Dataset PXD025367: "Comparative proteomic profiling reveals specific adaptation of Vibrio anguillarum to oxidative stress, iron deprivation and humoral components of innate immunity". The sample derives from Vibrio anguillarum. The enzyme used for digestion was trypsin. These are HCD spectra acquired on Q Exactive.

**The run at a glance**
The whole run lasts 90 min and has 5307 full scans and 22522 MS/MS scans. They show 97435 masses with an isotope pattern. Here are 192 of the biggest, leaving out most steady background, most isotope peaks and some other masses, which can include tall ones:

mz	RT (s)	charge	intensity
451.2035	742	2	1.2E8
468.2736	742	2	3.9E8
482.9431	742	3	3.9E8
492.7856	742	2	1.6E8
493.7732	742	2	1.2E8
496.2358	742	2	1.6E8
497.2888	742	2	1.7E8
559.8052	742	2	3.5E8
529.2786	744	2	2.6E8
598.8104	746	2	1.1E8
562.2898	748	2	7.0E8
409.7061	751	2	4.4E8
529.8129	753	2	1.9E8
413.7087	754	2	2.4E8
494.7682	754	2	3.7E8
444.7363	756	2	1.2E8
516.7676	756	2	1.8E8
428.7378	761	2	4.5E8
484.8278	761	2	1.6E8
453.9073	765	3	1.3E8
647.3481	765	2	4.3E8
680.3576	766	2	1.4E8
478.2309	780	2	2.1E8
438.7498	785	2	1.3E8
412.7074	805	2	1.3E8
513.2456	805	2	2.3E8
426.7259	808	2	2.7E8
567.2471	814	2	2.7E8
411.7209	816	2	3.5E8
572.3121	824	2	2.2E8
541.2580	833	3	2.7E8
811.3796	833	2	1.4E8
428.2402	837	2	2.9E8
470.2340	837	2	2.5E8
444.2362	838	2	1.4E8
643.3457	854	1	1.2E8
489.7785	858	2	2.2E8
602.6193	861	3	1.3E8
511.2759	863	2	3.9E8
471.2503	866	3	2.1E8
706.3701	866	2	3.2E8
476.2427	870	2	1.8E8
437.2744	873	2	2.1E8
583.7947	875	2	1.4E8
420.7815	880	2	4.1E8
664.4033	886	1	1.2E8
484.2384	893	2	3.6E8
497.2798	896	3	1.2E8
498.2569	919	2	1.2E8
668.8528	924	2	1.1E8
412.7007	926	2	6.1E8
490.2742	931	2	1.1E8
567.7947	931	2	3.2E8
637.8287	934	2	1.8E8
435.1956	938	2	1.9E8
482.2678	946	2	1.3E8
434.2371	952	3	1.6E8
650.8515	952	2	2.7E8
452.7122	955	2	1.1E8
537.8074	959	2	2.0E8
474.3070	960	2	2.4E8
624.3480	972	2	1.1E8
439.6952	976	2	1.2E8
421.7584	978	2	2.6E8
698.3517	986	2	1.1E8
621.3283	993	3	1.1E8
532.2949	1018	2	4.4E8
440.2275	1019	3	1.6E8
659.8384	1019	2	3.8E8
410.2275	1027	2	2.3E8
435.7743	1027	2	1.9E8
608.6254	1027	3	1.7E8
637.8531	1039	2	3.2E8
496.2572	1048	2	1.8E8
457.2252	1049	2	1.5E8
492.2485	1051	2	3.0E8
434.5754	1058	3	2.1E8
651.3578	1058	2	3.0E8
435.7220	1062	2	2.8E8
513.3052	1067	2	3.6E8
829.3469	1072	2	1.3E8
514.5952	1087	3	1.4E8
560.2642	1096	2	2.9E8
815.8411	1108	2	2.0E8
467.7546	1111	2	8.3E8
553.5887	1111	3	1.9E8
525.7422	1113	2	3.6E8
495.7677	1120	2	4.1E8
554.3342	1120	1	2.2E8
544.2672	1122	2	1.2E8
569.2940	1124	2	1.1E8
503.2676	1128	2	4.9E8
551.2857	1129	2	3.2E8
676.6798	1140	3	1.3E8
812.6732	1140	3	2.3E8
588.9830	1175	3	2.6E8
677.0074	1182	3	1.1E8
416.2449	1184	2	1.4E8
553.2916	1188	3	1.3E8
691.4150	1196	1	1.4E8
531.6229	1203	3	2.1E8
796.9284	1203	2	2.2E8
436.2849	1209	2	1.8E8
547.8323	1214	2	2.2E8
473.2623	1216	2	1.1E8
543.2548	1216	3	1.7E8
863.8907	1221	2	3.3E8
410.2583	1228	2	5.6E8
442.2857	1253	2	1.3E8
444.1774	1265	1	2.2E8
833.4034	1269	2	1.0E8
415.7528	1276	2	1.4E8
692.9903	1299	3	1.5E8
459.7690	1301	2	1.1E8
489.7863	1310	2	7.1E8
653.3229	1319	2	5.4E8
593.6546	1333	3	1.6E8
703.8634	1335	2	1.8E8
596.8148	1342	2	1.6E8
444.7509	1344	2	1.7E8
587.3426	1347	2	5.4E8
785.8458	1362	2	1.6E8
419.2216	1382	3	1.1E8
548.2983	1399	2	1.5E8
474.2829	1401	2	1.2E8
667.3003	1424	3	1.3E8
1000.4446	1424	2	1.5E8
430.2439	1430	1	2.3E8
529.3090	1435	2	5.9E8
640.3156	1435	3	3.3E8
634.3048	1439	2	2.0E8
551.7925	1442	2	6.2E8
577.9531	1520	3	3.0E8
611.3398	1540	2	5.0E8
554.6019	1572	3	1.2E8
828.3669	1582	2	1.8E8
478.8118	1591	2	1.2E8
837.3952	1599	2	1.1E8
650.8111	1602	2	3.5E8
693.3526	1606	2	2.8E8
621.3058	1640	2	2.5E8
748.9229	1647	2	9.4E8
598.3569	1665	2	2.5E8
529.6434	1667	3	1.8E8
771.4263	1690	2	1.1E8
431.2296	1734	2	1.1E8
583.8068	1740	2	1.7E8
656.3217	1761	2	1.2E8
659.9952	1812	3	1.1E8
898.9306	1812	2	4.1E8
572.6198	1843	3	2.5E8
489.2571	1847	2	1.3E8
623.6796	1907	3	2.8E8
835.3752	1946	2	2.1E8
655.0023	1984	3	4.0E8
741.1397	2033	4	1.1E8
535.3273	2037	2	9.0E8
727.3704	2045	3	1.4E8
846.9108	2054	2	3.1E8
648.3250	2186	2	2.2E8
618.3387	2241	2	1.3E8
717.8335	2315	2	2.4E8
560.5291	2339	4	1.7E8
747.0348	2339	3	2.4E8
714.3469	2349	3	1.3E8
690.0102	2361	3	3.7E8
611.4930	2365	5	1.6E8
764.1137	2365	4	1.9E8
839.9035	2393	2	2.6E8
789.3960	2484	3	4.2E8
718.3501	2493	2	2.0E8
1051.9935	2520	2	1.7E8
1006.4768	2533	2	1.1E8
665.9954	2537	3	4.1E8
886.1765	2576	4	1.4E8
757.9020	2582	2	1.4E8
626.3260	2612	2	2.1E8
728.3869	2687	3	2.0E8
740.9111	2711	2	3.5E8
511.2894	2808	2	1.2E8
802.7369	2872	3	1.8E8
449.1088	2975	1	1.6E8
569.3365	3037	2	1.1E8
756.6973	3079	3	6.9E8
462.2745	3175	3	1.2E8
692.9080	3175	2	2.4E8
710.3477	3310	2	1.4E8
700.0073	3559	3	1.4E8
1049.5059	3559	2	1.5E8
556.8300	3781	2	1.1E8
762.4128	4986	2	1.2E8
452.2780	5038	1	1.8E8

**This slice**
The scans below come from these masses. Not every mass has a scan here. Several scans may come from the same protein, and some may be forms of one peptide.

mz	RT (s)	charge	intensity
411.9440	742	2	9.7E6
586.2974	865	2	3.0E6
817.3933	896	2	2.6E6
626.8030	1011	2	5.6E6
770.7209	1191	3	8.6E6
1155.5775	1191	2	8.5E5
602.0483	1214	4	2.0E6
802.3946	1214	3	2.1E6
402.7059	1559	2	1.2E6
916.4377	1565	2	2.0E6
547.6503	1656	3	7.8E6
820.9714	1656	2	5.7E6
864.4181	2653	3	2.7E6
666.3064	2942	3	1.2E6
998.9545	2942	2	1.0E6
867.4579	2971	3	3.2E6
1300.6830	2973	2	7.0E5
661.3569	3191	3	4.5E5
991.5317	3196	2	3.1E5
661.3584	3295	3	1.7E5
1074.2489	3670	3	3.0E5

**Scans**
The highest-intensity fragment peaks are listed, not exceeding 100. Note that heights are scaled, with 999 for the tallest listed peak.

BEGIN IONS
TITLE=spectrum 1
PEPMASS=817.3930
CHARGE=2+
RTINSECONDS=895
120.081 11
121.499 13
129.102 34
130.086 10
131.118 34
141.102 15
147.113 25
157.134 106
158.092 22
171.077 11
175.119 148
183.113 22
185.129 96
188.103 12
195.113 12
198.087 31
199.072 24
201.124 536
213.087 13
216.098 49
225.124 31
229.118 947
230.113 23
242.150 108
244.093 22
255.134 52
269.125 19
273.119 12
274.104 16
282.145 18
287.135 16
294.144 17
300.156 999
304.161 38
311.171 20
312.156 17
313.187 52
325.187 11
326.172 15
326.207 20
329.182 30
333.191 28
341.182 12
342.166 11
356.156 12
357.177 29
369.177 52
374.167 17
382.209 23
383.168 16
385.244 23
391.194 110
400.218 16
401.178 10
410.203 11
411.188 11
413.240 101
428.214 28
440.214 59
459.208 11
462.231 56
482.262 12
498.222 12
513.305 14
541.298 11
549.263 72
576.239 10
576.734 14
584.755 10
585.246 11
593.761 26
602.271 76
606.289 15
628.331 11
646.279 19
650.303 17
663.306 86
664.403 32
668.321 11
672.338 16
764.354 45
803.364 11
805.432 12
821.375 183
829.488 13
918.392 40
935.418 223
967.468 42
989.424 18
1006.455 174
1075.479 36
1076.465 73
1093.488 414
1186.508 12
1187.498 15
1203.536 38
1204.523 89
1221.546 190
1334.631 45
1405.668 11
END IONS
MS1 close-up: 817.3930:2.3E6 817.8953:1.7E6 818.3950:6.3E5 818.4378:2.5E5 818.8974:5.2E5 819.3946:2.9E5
Candidates:
1. DLALQSANGTNSASER (firm)
Peak assignments: 157.134 internal LA-CO; 158.092 y1-NH3; 175.119 y1; 185.129 internal LA; 188.103 internal QS-CO; 198.087 internal QS-H2O; 201.124 a2; 216.098 internal QS; 229.118 b2; 242.150 internal LQ; 273.119 internal SAN; 282.145 b3-H2O; 287.135 y2-NH3; 300.156 b3; 304.161 y2; 311.171 internal LQS-H2O; 313.187 internal ALQ; 329.182 internal LQS; 374.167 y3-NH3; 385.244 a4; 391.194 y3; 400.218 internal ALQS; 401.178 internal QSAN; 411.188 y8²⁺; 413.240 b4; 459.208 y9-H2O²⁺; 462.231 y4; 513.305 a5; 541.298 b5; 549.263 y5; 602.271 y12-H2O²⁺; 628.331 b6; 646.279 y6-NH3; 663.306 y6; 764.354 y7; 803.364 y8-H2O; 821.375 y8; 918.392 y9-NH3; 935.418 y9; 989.424 y10-NH3; 1006.455 y10; 1075.479 y11-H2O; 1076.465 y11-NH3; 1093.488 y11; 1203.536 y12-H2O; 1204.523 y12-NH3; 1221.546 y12; 1334.631 y13; 1405.668 y14

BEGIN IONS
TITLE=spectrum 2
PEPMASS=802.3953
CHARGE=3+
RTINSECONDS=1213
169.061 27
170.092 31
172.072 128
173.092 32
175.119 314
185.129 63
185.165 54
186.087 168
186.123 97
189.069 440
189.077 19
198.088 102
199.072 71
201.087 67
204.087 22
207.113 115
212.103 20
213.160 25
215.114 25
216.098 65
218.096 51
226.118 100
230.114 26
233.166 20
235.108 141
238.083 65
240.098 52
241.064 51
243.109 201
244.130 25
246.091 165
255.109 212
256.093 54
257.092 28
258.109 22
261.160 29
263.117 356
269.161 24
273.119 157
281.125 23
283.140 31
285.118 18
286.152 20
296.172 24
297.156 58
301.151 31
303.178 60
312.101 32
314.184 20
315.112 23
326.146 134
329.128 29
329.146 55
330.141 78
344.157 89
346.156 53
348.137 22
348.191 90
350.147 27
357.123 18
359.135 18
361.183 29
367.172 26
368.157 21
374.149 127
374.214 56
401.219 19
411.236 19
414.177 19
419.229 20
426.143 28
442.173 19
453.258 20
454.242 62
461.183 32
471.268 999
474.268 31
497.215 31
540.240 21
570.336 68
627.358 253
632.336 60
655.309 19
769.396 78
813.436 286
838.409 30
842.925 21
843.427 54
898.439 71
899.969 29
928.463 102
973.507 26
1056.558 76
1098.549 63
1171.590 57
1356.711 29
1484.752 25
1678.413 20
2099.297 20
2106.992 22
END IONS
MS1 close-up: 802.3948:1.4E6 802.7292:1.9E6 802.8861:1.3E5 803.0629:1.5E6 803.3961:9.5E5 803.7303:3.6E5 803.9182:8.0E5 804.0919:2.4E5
Candidates:
1. MGGQSFLAEQGKDKDWGVPAGAR (firm)
Peak assignments: 173.092 internal AE-CO; 175.119 y1; 185.129 internal LA; 186.087 internal GQ; 186.123 internal GK; 189.069 b2; 198.088 internal QS-H2O; 201.087 internal AE; 207.113 internal SF-CO; 216.098 internal QS; 218.096 a3; 226.118 internal PAG; 230.114 internal EQ-CO; 233.166 internal FL-CO; 235.108 internal SF; 240.098 internal EQ-H2O; 243.109 internal GGQ; 244.130 internal KD; 246.091 b3; 255.109 internal GQS-H2O; 258.109 internal EQ; 261.160 internal FL; 273.119 internal GQS; 286.152 y3-NH3; 297.156 internal PAGA; 301.151 internal GKD; 303.178 y3; 314.184 y7²⁺; 329.146 internal AEQ; 330.141 internal GGQS; 346.156 a4; 348.191 internal SFL; 357.123 b4-NH3; 359.135 internal DWG; 374.149 b4; 374.214 y4; 419.229 internal SFLA; 454.242 y5-NH3; 461.183 b5; 471.268 y5; 570.336 y6; 627.358 y7; 813.436 y8; 842.925 y16²⁺; 928.463 y9; 1056.558 y10; 1171.590 y11; 1356.711 y13; 1484.752 y14

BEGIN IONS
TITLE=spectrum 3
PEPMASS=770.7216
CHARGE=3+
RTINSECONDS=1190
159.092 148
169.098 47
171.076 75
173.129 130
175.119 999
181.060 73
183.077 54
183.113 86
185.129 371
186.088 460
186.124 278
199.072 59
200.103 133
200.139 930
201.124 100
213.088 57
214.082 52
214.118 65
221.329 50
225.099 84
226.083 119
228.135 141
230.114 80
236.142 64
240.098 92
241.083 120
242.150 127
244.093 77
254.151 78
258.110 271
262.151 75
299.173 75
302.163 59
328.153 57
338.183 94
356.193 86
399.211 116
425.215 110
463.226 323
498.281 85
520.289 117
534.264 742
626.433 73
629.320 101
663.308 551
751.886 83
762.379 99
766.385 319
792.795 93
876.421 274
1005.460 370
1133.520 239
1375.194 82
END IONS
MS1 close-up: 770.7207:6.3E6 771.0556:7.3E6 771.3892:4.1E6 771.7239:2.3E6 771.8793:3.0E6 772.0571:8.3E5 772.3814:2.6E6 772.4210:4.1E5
Candidates:
1. LSHSINNLANIQENVEASNSR (firm)
Peak assignments: 173.129 a2; 175.119 y1; 183.113 b2-H2O; 185.129 internal LA; 186.088 internal AN; 186.124 internal NV-CO; 200.139 internal IN-CO; 201.124 b2; 214.118 internal NV; 225.099 internal SH; 226.083 internal EN-H2O; 228.135 internal IN; 230.114 internal QE-CO; 240.098 internal QE-H2O; 242.150 internal IQ; 244.093 internal EN; 258.110 internal QE; 262.151 y2; 299.173 internal NLA; 338.183 b3; 356.193 internal NIQ; 425.215 b4; 463.226 y4; 520.289 b5-H2O; 534.264 y5; 663.308 y6; 762.379 y7; 766.385 b7; 876.421 y8; 1005.460 y9; 1133.520 y10

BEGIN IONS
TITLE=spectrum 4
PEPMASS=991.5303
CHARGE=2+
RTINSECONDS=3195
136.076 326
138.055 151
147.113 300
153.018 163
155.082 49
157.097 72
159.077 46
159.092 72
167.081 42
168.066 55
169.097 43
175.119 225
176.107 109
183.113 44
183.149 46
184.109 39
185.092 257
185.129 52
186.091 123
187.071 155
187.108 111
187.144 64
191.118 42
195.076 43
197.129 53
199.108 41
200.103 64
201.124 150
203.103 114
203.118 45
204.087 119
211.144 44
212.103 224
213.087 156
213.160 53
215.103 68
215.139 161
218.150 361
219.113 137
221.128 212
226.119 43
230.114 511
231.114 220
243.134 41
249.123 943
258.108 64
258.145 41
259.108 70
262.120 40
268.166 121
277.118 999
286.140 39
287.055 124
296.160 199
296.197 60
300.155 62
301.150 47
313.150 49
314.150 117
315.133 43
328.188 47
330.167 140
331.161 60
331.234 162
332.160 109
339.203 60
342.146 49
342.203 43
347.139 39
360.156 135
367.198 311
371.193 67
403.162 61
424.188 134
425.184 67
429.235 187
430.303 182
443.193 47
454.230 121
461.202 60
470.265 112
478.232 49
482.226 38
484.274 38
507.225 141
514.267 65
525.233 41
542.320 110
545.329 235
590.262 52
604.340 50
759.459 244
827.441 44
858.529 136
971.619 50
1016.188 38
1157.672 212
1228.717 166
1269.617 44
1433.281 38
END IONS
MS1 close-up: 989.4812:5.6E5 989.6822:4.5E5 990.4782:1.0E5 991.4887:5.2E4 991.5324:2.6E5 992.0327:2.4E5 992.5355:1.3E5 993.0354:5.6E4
Candidates:
1. FEFTTQAGELVTLDVLAK (firm)
Peak assignments: 147.113 y1; 201.124 y2-NH3; 218.150 y2; 249.123 a2; 258.108 internal AGE; 259.108 b2-H2O; 277.118 b2; 300.155 internal GEL; 301.150 internal TQA; 313.150 internal TTQ-H2O; 328.188 internal LDV; 330.167 internal TLD; 331.161 internal TTQ; 331.234 y3; 342.203 internal ELV; 371.193 internal AGEL; 424.188 b3; 429.235 internal VTLD; 430.303 y4; 478.232 internal FTTQ; 507.225 b4-H2O; 525.233 b4; 542.320 y10-NH3²⁺; 545.329 y5; 759.459 y7; 858.529 y8; 971.619 y9; 1157.672 y11; 1228.717 y12

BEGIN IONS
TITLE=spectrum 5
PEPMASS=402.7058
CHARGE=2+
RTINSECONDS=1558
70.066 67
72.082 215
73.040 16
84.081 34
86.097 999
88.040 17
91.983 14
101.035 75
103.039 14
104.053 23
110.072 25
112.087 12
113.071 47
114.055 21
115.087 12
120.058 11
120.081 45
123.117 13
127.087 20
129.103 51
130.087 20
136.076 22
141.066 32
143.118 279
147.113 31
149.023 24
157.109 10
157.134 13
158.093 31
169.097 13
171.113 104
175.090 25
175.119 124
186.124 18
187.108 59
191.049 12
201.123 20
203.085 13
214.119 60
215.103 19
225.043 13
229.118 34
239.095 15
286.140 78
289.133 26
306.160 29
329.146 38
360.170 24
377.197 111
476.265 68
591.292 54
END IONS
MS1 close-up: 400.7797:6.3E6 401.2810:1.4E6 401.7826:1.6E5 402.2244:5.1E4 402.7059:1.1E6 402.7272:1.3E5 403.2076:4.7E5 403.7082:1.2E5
Candidates:
1. [Carbamyl]-GLDVAMR (good)
Peak assignments: 72.082 V immonium; 73.040 a1; 86.097 L/I immonium; 88.040 D immonium; 101.035 b1; 104.053 M immonium; 112.087 R-NH3 immonium; 143.118 internal VA-CO; 157.109 y1-H2O; 158.093 y1-NH3; 171.113 internal VA; 175.090 internal AM-CO; 175.119 y1; 186.124 a2; 187.108 internal DV-CO; 201.123 internal LD-CO; 203.085 internal AM; 214.119 b2; 215.103 internal DV; 229.118 internal LD; 286.140 internal DVA; 289.133 y2-NH3; 306.160 y2; 329.146 b3; 360.170 y3-NH3; 377.197 y3; 476.265 y4; 591.292 y5

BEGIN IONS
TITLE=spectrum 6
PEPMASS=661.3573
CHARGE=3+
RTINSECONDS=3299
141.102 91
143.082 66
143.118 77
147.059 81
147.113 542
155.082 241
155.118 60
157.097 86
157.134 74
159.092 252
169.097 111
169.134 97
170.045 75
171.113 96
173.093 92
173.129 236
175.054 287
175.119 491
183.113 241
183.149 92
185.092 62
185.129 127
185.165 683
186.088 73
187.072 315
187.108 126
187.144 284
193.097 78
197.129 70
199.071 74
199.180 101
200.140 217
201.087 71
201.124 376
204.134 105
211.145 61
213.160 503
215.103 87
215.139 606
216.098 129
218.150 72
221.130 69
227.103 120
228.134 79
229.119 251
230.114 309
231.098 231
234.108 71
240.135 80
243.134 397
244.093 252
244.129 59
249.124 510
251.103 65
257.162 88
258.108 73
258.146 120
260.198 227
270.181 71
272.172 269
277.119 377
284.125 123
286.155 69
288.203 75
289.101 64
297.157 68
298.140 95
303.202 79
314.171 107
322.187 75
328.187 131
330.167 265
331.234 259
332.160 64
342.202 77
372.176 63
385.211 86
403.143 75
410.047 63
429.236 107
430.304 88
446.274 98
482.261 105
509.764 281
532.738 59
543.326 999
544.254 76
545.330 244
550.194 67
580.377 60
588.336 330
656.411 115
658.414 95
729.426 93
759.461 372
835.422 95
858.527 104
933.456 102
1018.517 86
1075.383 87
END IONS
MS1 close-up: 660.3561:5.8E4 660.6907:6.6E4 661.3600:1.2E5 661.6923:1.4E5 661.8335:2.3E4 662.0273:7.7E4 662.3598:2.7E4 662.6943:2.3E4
The same neutral mass as scan 4, at another charge, but 2 min later. Recurring here: that scan's b2, y1, y2, y3, y4, y5, y7 and y8.
Candidates:
1. FEFTTQAGELVTLDVLAK (firm)
Peak assignments: 147.113 y1; 200.140 y2-H2O; 201.124 y2-NH3; 218.150 y2; 249.124 a2; 277.119 b2; 331.234 y3; 430.304 y4; 545.330 y5; 658.414 y6; 759.461 y7; 858.527 y8

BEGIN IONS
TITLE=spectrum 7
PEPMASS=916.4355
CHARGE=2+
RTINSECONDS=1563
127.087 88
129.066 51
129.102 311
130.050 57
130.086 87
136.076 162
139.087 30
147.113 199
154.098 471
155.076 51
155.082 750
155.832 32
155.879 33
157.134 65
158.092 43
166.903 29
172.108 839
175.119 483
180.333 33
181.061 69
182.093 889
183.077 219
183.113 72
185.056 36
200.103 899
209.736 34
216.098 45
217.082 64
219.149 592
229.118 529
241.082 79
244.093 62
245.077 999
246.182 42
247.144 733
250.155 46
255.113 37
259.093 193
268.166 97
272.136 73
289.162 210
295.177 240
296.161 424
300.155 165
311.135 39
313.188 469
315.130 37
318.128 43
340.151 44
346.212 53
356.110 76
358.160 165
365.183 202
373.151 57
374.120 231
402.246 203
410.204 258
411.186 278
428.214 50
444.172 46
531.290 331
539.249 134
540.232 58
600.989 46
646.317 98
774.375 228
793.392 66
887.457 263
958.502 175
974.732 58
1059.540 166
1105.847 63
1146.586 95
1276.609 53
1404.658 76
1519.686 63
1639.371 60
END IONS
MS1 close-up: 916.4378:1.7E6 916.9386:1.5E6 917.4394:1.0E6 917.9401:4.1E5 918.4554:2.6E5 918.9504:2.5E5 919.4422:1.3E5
Candidates:
1. QALDEESTALQDELNR (firm)
Peak assignments: 158.092 y1-NH3; 172.108 a2; 175.119 y1; 182.093 b2-H2O; 183.077 b2-NH3; 200.103 b2; 216.098 internal QD-CO; 217.082 internal ES; 229.118 internal LD; 241.082 internal EE-H2O; 244.093 internal QD; 245.077 internal DE; 259.093 internal EE; 272.136 y2-NH3; 289.162 y2; 295.177 b3-H2O; 296.161 b3-NH3; 300.155 internal ALD; 313.188 b3; 318.128 internal EST; 340.151 internal LDE-H2O; 356.110 internal DEE-H2O; 358.160 internal LDE; 374.120 internal DEE; 402.246 y3; 410.204 b4-H2O; 411.186 b4-NH3; 428.214 b4; 531.290 y4; 539.249 b5-H2O; 540.232 b5-NH3; 646.317 y5; 774.375 y6; 887.457 y7; 958.502 y8; 1059.540 y9; 1146.586 y10; 1404.658 y12; 1519.686 y13

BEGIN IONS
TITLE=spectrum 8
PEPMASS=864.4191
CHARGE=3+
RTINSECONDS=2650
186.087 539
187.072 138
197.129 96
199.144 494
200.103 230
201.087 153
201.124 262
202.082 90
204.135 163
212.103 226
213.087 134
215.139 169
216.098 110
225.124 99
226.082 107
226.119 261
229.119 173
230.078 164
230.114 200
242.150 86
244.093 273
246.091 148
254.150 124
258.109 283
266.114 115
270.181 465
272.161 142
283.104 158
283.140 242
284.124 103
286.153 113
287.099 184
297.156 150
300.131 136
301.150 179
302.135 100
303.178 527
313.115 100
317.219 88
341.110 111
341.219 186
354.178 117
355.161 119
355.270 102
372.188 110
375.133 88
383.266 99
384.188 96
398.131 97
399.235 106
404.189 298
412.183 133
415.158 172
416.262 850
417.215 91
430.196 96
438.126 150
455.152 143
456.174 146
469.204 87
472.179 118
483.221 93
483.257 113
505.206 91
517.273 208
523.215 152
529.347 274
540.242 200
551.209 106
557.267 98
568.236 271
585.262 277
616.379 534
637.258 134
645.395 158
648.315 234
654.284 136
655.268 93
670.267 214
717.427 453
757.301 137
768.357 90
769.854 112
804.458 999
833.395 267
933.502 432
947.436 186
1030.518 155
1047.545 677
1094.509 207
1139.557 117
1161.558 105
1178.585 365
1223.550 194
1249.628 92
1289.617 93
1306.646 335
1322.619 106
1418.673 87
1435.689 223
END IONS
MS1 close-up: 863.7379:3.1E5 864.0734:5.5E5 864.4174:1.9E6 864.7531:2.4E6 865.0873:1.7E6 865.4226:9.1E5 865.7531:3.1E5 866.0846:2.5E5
Candidates:
1. NANDGISIAQTAEGAMNESTSILQR (firm)
Peak assignments: 186.087 b2; 187.072 internal EG; 200.103 internal AQ; 201.087 internal AE; 201.124 internal IS; 202.082 internal ND-CO; 212.103 internal QT-H2O; 216.098 internal NE-CO; 226.082 internal NE-H2O; 230.078 internal ND; 230.114 internal QT; 242.150 internal LQ; 244.093 internal NE; 246.091 internal MN; 254.150 internal SIA-H2O; 258.109 internal AEG; 272.161 internal SIA; 283.104 b3-NH3; 283.140 internal AQT-H2O; 284.124 internal TAE-H2O; 286.153 y2-NH3; 287.099 internal NDG; 300.131 b3; 301.150 internal AQT; 302.135 internal TAE; 303.178 y2; 372.188 internal AQTA; 375.133 internal MNE; 398.131 b4-NH3; 399.235 y3-NH3; 415.158 b4; 416.262 y3; 430.196 internal QTAE; 455.152 b5-NH3; 472.179 b5; 529.347 y4; 557.267 a6; 568.236 b6-NH3; 585.262 b6; 616.379 y5; 654.284 b7-H2O; 655.268 b7-NH3; 717.427 y6; 768.357 b8-NH3; 804.458 y7; 933.502 y8; 1030.518 y9-NH3; 1047.545 y9; 1161.558 y10-NH3; 1178.585 y10; 1249.628 y11; 1289.617 y12-NH3; 1306.646 y12; 1418.673 y13-NH3; 1435.689 y13

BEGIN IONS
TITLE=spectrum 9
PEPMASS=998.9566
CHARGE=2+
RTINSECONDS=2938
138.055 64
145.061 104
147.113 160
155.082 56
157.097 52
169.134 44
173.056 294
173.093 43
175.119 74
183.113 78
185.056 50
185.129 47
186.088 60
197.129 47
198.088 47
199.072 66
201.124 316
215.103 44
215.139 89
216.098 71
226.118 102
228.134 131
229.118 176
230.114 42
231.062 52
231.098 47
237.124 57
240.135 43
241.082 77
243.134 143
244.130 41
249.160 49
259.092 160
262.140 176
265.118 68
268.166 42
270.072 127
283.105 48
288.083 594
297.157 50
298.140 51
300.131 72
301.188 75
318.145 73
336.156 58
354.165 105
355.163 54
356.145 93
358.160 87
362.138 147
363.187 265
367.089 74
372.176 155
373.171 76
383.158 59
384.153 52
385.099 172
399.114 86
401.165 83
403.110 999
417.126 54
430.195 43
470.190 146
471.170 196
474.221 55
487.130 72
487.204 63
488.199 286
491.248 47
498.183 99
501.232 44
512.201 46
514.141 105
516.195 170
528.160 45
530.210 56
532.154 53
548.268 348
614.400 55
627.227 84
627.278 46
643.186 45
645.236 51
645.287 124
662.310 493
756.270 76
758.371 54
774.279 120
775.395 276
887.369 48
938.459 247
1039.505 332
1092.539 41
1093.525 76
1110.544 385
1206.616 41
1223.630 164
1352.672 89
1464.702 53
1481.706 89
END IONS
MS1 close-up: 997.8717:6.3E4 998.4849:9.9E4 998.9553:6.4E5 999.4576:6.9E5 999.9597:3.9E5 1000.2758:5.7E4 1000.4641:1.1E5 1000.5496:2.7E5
Candidates:
1. DGDDIEELATYINGQTDK (firm)
Peak assignments: 145.061 a2; 147.113 y1; 155.082 internal AT-H2O; 173.056 b2; 173.093 internal AT; 185.129 internal LA; 186.088 internal GQ; 201.124 internal DI-CO; 215.139 internal IE-CO; 228.134 internal IN; 229.118 internal DI; 230.114 internal QT; 231.062 internal DD; 231.098 internal EE-CO; 237.124 internal TY-CO; 241.082 internal EE-H2O; 243.134 internal IE; 244.130 y2-H2O; 259.092 internal EE; 262.140 y2; 265.118 internal TY; 270.072 b3-H2O; 288.083 b3; 300.131 internal NGQ; 318.145 internal ATY-H2O; 336.156 internal ATY; 354.165 internal IEE-H2O; 358.160 internal DIE; 363.187 y3; 372.176 internal IEE; 385.099 b4-H2O; 401.165 internal GDDI; 403.110 b4; 474.221 y4-NH3; 487.204 internal DIEE; 488.199 a5; 491.248 y4; 498.183 b5-H2O; 516.195 b5; 548.268 y5; 627.227 b6-H2O; 645.236 b6; 645.287 y6-NH3; 662.310 y6; 756.270 b7-H2O; 758.371 y7-NH3; 774.279 b7; 775.395 y7; 887.369 b8; 938.459 y8; 1039.505 y9; 1092.539 y10-H2O; 1093.525 y10-NH3; 1110.544 y10; 1223.630 y11; 1352.672 y12; 1481.706 y13

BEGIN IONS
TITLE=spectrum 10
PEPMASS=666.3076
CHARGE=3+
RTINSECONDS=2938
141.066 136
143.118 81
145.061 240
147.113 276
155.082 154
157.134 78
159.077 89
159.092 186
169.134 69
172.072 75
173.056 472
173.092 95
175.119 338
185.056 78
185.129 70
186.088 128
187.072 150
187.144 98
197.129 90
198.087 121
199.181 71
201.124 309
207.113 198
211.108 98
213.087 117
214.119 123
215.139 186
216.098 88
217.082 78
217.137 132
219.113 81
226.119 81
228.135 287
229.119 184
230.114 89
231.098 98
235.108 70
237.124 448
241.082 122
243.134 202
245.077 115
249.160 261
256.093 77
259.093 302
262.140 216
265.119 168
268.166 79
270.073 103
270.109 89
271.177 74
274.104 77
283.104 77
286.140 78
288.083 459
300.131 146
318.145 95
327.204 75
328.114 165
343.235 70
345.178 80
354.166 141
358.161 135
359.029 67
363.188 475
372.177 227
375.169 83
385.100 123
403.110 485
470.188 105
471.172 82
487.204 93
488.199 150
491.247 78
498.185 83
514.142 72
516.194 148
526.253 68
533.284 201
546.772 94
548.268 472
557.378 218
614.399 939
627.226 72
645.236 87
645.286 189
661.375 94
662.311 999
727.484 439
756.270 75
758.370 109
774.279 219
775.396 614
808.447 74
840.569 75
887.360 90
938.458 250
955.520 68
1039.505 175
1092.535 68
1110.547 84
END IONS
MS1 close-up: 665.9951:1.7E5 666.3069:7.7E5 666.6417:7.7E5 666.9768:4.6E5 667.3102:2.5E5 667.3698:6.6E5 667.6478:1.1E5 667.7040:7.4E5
Same neutral mass as scan 9, in a different charge state and at about the same time. Shared peaks include that scan's y3, y4, y5, y6, y7, y8, y9 and y10.
Candidates:
1. DGDDIEELATYINGQTDK (firm)
Peak assignments: 145.061 a2; 147.113 y1; 157.134 internal LA-CO; 172.072 internal NG; 173.056 b2; 173.092 y3-H2O²⁺; 185.129 internal LA; 186.088 internal GQ; 201.124 internal DI-CO; 215.139 internal IE-CO; 217.082 internal TD; 228.135 internal IN; 229.119 internal DI; 230.114 internal QT; 231.098 internal EE-CO; 237.124 y4-H2O²⁺; 241.082 internal EE-H2O; 243.134 internal IE; 259.093 internal EE; 262.140 y2; 265.119 internal TY; 270.073 b3-H2O; 288.083 b3; 300.131 internal NGQ; 345.178 y3-H2O; 354.166 internal IEE-H2O; 358.161 internal DIE; 363.188 y3; 372.177 internal IEE; 385.100 b4-H2O; 403.110 b4; 487.204 internal DIEE; 488.199 a5; 491.247 y4; 498.185 b5-H2O; 516.194 b5; 546.772 y10-H2O²⁺; 548.268 y5; 627.226 b6-H2O; 645.236 b6; 645.286 y6-NH3; 662.311 y6; 756.270 b7-H2O; 758.370 y7-NH3; 774.279 b7; 775.396 y7; 887.360 b8; 938.458 y8; 1039.505 y9; 1092.535 y10-H2O; 1110.547 y10
Probable co-eluting peptide: ADSFAVDATYFFKPNFR [z=3] - 175.119 y1; 187.072 b2; 274.104 b3; 533.284 y4; 661.375 y5; 808.447 y6; 955.520 y7

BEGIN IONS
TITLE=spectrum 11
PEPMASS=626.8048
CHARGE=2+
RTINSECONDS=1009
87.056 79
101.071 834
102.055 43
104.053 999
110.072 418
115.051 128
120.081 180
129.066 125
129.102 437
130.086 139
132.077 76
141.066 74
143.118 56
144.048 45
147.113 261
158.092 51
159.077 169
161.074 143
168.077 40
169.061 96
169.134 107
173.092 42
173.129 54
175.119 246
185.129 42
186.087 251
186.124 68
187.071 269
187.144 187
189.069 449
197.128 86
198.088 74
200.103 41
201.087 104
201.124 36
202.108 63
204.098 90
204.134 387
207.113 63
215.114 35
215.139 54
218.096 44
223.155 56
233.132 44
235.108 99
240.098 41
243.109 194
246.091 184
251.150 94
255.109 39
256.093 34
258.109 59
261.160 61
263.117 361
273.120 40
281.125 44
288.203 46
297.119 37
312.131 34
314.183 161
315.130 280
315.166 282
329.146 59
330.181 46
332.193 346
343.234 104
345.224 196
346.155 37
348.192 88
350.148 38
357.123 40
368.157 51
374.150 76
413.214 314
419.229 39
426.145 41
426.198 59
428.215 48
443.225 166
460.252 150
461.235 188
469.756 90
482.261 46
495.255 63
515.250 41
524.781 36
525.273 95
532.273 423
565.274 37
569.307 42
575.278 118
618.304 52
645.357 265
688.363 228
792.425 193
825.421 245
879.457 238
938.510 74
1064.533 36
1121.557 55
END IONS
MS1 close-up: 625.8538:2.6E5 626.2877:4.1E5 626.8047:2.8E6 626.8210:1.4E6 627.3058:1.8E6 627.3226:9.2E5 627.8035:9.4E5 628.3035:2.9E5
Relative to scan 2, the neutral mass is about 1152.57 Da lighter. Recurring here: scan 2's b2, b3 and b4.
Candidates:
1. MGGQSFLAEQGK (firm)
Peak assignments: 101.071 Q immonium; 102.055 E immonium; 104.053 M immonium; 120.081 F immonium; 129.102 y1-H2O; 130.086 y1-NH3; 147.113 y1; 161.074 a2; 186.124 y2-H2O; 189.069 b2; 204.134 y2; 218.096 a3; 243.109 internal GGQ; 246.091 b3; 255.109 internal GQS-H2O; 273.120 internal GQS; 314.183 y3-H2O; 315.166 y3-NH3; 329.146 internal AEQ; 330.181 internal SFL-H2O; 332.193 y3; 346.155 a4; 348.192 internal SFL; 357.123 b4-NH3; 374.150 b4; 419.229 internal SFLA; 443.225 y4-H2O; 461.235 y4; 495.255 y9-H2O²⁺; 515.250 y5-NH3; 532.273 y5; 645.357 y6; 792.425 y7; 879.457 y8; 1064.533 y10; 1121.557 y11
Probable co-eluting peptide: DAQLHLDDAVR [z=2] - 175.119 y1; 187.071 b2; 315.130 b3; 345.224 y3; 428.215 b4; 460.252 y4; 565.274 b5; 575.278 y5; 688.363 y6; 825.421 y7; 938.510 y8

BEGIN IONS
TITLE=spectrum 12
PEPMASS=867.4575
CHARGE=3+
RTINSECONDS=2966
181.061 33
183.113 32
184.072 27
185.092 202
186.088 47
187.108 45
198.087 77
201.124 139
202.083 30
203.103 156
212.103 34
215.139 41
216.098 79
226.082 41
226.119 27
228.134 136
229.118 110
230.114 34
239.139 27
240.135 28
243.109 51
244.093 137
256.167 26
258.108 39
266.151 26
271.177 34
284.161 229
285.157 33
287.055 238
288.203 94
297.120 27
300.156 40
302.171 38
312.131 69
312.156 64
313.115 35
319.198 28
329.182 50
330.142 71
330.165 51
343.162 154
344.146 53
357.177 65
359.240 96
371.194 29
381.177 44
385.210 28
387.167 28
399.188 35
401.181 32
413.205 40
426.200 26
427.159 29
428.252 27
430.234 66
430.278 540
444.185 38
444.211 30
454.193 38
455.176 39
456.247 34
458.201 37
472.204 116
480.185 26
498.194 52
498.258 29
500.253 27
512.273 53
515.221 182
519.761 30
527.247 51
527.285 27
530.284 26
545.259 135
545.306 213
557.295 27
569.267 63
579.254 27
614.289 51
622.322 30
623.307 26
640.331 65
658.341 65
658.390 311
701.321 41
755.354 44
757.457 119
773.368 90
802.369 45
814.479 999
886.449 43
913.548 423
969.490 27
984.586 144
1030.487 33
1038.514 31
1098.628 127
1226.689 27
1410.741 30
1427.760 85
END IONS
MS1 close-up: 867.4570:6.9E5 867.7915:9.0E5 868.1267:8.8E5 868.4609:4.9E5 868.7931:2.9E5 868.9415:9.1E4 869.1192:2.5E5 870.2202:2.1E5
Candidates:
1. TTVQDIDITSVGGSQNAVGVLDAALR (firm)
Peak assignments: 183.113 internal TV-H2O; 184.072 internal GGS-H2O; 185.092 b2-H2O; 186.088 internal NA; 187.108 internal SV; 198.087 internal SQ-H2O; 201.124 internal TV; 202.083 internal GGS; 203.103 b2; 215.139 internal IT; 216.098 internal SQ; 228.134 internal VQ; 229.118 internal DI; 243.109 internal QN; 244.093 internal QD; 256.167 internal VGV; 258.108 internal DAA; 271.177 y2-NH3; 284.161 b3-H2O; 285.157 internal NAV; 288.203 y2; 300.156 internal LDA; 302.171 b3; 312.131 internal SQN-H2O; 312.156 internal DIT-H2O; 329.182 internal TVQ; 330.142 internal SQN; 330.165 internal DIT; 343.162 internal VQD; 344.146 internal DID; 357.177 internal QDI; 359.240 y3; 371.194 internal LDAA; 385.210 internal GVLD; 401.181 internal SQNA; 413.205 b4-NH3; 430.234 b4; 430.278 y4; 444.211 internal TVQD; 456.247 internal VQDI; 472.204 internal QDID; 527.247 b5-H2O; 545.259 b5; 545.306 y5; 640.331 b6-H2O; 658.341 b6; 658.390 y6; 755.354 b7-H2O; 757.457 y7; 773.368 b7; 814.479 y8; 886.449 b8; 913.548 y9; 969.490 b9-H2O; 984.586 y10; 1098.628 y11; 1226.689 y12; 1410.741 y15-NH3; 1427.760 y15

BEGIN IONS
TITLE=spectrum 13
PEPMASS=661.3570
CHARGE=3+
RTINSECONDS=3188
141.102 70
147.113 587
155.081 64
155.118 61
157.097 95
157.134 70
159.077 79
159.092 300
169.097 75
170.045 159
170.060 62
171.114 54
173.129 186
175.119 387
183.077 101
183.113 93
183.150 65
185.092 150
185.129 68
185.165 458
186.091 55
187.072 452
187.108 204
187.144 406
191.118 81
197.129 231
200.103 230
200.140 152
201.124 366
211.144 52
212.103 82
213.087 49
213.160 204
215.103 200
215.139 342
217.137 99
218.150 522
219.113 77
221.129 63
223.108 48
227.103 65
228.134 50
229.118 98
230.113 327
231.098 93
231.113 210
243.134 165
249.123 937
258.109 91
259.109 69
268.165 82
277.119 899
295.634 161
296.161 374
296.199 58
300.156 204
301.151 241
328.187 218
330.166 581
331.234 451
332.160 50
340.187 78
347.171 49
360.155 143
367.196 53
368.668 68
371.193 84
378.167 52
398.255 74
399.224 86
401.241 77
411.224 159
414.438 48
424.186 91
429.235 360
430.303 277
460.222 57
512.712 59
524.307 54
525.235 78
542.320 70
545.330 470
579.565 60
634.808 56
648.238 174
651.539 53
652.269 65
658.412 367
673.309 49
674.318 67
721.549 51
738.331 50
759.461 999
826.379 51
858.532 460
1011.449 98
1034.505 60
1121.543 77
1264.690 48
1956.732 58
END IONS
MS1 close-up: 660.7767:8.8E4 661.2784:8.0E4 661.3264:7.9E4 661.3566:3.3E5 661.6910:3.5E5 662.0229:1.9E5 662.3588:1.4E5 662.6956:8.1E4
The same precursor as scan 6, but 2 min earlier. Shared peaks include that scan's y1, y2, y3, y4, y5, y6, y7 and y8.
Candidates:
1. FEFTTQAGELVTLDVLAK (firm)
Peak assignments: 147.113 y1; 200.140 y2-H2O; 201.124 y2-NH3; 218.150 y2; 249.123 a2; 258.109 internal AGE; 259.109 b2-H2O; 277.119 b2; 300.156 internal GEL; 301.151 internal TQA; 328.187 internal LDV; 330.166 internal TLD; 331.234 y3; 360.155 internal EFT-H2O; 371.193 internal AGEL; 378.167 internal EFT; 399.224 internal GELV; 424.186 b3; 429.235 internal VTLD; 430.303 y4; 525.235 b4; 542.320 y10-NH3²⁺; 545.330 y5; 658.412 y6; 759.461 y7; 858.532 y8; 1011.449 b9

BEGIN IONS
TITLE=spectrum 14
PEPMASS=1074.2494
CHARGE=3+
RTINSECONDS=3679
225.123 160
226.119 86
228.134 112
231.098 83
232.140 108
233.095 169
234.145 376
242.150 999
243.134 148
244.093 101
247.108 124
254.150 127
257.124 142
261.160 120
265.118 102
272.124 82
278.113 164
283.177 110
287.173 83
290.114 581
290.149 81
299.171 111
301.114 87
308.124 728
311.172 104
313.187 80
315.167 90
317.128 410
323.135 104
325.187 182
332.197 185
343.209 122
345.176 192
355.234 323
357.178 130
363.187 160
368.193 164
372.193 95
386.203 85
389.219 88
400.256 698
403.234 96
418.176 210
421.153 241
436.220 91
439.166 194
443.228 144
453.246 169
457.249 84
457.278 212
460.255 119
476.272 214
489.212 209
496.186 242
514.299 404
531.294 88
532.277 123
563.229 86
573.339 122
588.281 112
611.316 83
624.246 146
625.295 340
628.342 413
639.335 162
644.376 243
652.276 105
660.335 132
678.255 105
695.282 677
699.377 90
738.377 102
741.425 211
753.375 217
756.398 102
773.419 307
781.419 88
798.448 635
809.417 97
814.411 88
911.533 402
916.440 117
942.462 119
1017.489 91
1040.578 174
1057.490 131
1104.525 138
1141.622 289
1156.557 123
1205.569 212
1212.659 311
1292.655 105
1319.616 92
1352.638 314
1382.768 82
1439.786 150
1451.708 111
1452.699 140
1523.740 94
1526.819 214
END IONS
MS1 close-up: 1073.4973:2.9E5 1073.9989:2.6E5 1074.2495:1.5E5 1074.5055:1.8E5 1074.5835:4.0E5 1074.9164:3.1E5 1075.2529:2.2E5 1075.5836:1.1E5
Candidates:
1. LQIFAAEPNLQGDLAISGGLATELGLNGGPGVK (firm)
Peak assignments: 225.123 b2-NH3; 228.134 internal GGL; 242.150 b2; 254.150 internal PGV; 272.124 internal AAE; 290.149 internal FAA; 299.171 internal LQG; 301.114 internal QGD; 311.172 internal GPGV; 315.167 internal ISGG; 325.187 internal PNL; 332.197 internal IFA; 355.234 b3; 357.178 internal GDLA; 389.219 internal QIF; 400.256 y4; 403.234 internal IFAA; 453.246 internal PNLQ; 457.278 y5; 460.255 internal QIFA; 514.299 y6; 573.339 b5; 611.316 y7-NH3; 625.295 internal PNLQGD; 628.342 y7; 644.376 b6; 741.425 y8; 756.398 b7-NH3; 773.419 b7; 781.419 y9-NH3; 798.448 y9; 911.533 y10; 1040.578 y11; 1141.622 y12; 1212.659 y13; 1382.768 y15; 1439.786 y16; 1526.819 y17

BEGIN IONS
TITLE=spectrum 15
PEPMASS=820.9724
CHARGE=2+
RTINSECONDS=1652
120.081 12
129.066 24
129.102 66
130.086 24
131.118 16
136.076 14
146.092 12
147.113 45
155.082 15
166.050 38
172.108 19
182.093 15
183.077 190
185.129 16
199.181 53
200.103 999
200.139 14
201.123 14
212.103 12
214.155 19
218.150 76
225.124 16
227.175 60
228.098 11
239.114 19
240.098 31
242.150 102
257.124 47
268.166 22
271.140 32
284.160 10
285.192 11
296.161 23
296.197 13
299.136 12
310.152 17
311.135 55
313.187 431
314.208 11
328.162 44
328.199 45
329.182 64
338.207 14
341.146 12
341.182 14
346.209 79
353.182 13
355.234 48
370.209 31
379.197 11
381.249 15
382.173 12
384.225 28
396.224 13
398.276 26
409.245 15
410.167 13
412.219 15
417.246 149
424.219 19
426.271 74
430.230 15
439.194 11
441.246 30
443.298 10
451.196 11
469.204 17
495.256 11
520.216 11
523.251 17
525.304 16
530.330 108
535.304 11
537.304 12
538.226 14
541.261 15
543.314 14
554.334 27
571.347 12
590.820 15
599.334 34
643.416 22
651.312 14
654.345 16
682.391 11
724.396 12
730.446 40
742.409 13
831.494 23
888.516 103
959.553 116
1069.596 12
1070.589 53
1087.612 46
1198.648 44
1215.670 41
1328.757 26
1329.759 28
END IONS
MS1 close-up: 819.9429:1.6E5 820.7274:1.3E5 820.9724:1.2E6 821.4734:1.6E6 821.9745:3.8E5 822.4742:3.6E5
Candidates:
1. AQILQQAGTSILAQAK (firm)
Peak assignments: 129.066 internal AG; 129.102 y1-H2O; 130.086 y1-NH3; 147.113 y1; 172.108 a2; 182.093 b2-H2O; 183.077 b2-NH3; 185.129 internal LA; 199.181 internal IL-CO; 200.103 b2; 200.139 y2-H2O; 201.123 y2-NH3; 214.155 internal QI-CO; 218.150 y2; 227.175 internal IL; 242.150 internal QI; 257.124 internal QQ; 271.140 internal AQA; 285.192 a3; 296.161 b3-NH3; 296.197 internal SIL-H2O; 313.187 b3; 314.208 internal SIL; 328.162 internal QQA; 328.199 y3-H2O; 329.182 y3-NH3; 346.209 y3; 355.234 internal QIL; 370.209 internal LQQ; 384.225 internal LAQA; 398.276 a4; 409.245 b4-NH3; 417.246 y4; 426.271 b4; 441.246 internal LQQA; 530.330 y5; 535.304 y11-H2O²⁺; 537.304 b5-NH3; 554.334 b5; 599.334 y12-H2O²⁺; 643.416 y6; 682.391 b6; 730.446 y7; 831.494 y8; 888.516 y9; 959.553 y10; 1069.596 y11-H2O; 1070.589 y11-NH3; 1087.612 y11; 1198.648 y12-NH3; 1215.670 y12; 1328.757 y13; 1329.759 y13 13C

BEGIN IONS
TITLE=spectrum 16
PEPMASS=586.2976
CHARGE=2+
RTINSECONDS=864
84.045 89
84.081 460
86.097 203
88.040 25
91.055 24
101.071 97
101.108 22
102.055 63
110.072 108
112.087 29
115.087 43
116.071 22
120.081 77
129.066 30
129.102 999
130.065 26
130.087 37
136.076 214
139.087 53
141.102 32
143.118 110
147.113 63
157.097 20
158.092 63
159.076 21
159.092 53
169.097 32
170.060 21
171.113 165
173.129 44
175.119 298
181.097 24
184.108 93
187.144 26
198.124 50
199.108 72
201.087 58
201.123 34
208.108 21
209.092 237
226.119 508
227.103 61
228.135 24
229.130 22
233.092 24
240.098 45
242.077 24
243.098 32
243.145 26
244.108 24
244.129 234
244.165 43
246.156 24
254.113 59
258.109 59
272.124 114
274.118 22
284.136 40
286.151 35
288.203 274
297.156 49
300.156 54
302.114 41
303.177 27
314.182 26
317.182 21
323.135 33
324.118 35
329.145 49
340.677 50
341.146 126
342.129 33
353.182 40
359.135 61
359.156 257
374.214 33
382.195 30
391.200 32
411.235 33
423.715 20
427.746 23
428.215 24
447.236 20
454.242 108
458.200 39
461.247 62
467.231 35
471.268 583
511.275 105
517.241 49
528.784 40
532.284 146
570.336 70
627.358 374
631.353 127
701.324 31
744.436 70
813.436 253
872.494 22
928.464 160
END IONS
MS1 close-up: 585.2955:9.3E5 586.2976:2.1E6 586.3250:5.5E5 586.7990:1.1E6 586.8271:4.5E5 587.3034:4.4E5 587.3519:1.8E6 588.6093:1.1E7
Against scan 2, this peptide measures about 1233.58 Da lighter. The peaks in common include scan 2's y3, y4, y5, y6, y7, y7²⁺, y8 and y9.
Candidates:
1. DKDWGVPAGAR (firm)
Peak assignments: 84.081 K-NH3 immonium; 88.040 a1; 101.108 K immonium; 112.087 R-NH3 immonium; 158.092 y1-NH3; 159.092 W immonium; 175.119 y1; 226.119 b2-H2O; 227.103 b2-NH3; 229.130 y2-NH3; 244.129 b2; 246.156 y2; 286.151 y3-NH3; 297.156 internal PAGA; 303.177 y3; 314.182 y7²⁺; 341.146 b3-H2O; 342.129 b3-NH3; 359.135 internal DWG; 359.156 b3; 374.214 y4; 454.242 y5-NH3; 458.200 internal DWGV; 471.268 y5; 528.784 y10²⁺; 570.336 y6; 627.358 y7; 701.324 b6; 813.436 y8; 928.464 y9
Probable co-eluting peptide: VAEQLVASQAR [z=2] - 171.113 b2; 300.156 b3; 428.215 b4; 461.247 y4; 532.284 y5; 631.353 y6; 744.436 y7; 872.494 y8

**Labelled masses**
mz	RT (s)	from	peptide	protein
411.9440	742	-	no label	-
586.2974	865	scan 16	DKDWGVPAGAR	flaA
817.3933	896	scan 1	DLALQSANGTNSASER	flaA
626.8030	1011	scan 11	MGGQSFLAEQGK	flaA
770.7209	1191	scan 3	LSHSINNLANIQENVEASNSR	flaA
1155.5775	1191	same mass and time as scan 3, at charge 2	LSHSINNLANIQENVEASNSR	flaA
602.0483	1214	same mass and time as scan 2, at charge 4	MGGQSFLAEQGKDKDWGVPAGAR	flaA
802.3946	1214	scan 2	MGGQSFLAEQGKDKDWGVPAGAR	flaA
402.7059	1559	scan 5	[Carbamyl]-GLDVAMR	flaA
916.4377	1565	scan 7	QALDEESTALQDELNR	flaA
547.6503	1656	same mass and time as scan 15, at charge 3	AQILQQAGTSILAQAK	flaA
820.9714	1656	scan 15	AQILQQAGTSILAQAK	flaA
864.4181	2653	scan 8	NANDGISIAQTAEGAMNESTSILQR	flaA
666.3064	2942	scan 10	DGDDIEELATYINGQTDK	flaA
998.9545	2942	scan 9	DGDDIEELATYINGQTDK	flaA
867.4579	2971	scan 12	TTVQDIDITSVGGSQNAVGVLDAALR	flaA
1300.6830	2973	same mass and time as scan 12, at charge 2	TTVQDIDITSVGGSQNAVGVLDAALR	flaA
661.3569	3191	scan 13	FEFTTQAGELVTLDVLAK	flaA
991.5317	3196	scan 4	FEFTTQAGELVTLDVLAK	flaA
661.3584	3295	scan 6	FEFTTQAGELVTLDVLAK	flaA
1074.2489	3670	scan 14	LQIFAAEPNLQGDLAISGGLATELGLNGGPGVK	flaA

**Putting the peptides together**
- Scans 1, 2, 3, 4, 5, 6, 7, 8, 9, 10, 11, 12, 13, 14, 15 and 16: 13 peptides of Flagellin A (flaA, Q60246). These scans cover residues 60-91, 94-125, 171-193, 197-232, 243-301, 317-337 and 353-368 of its 379 residues.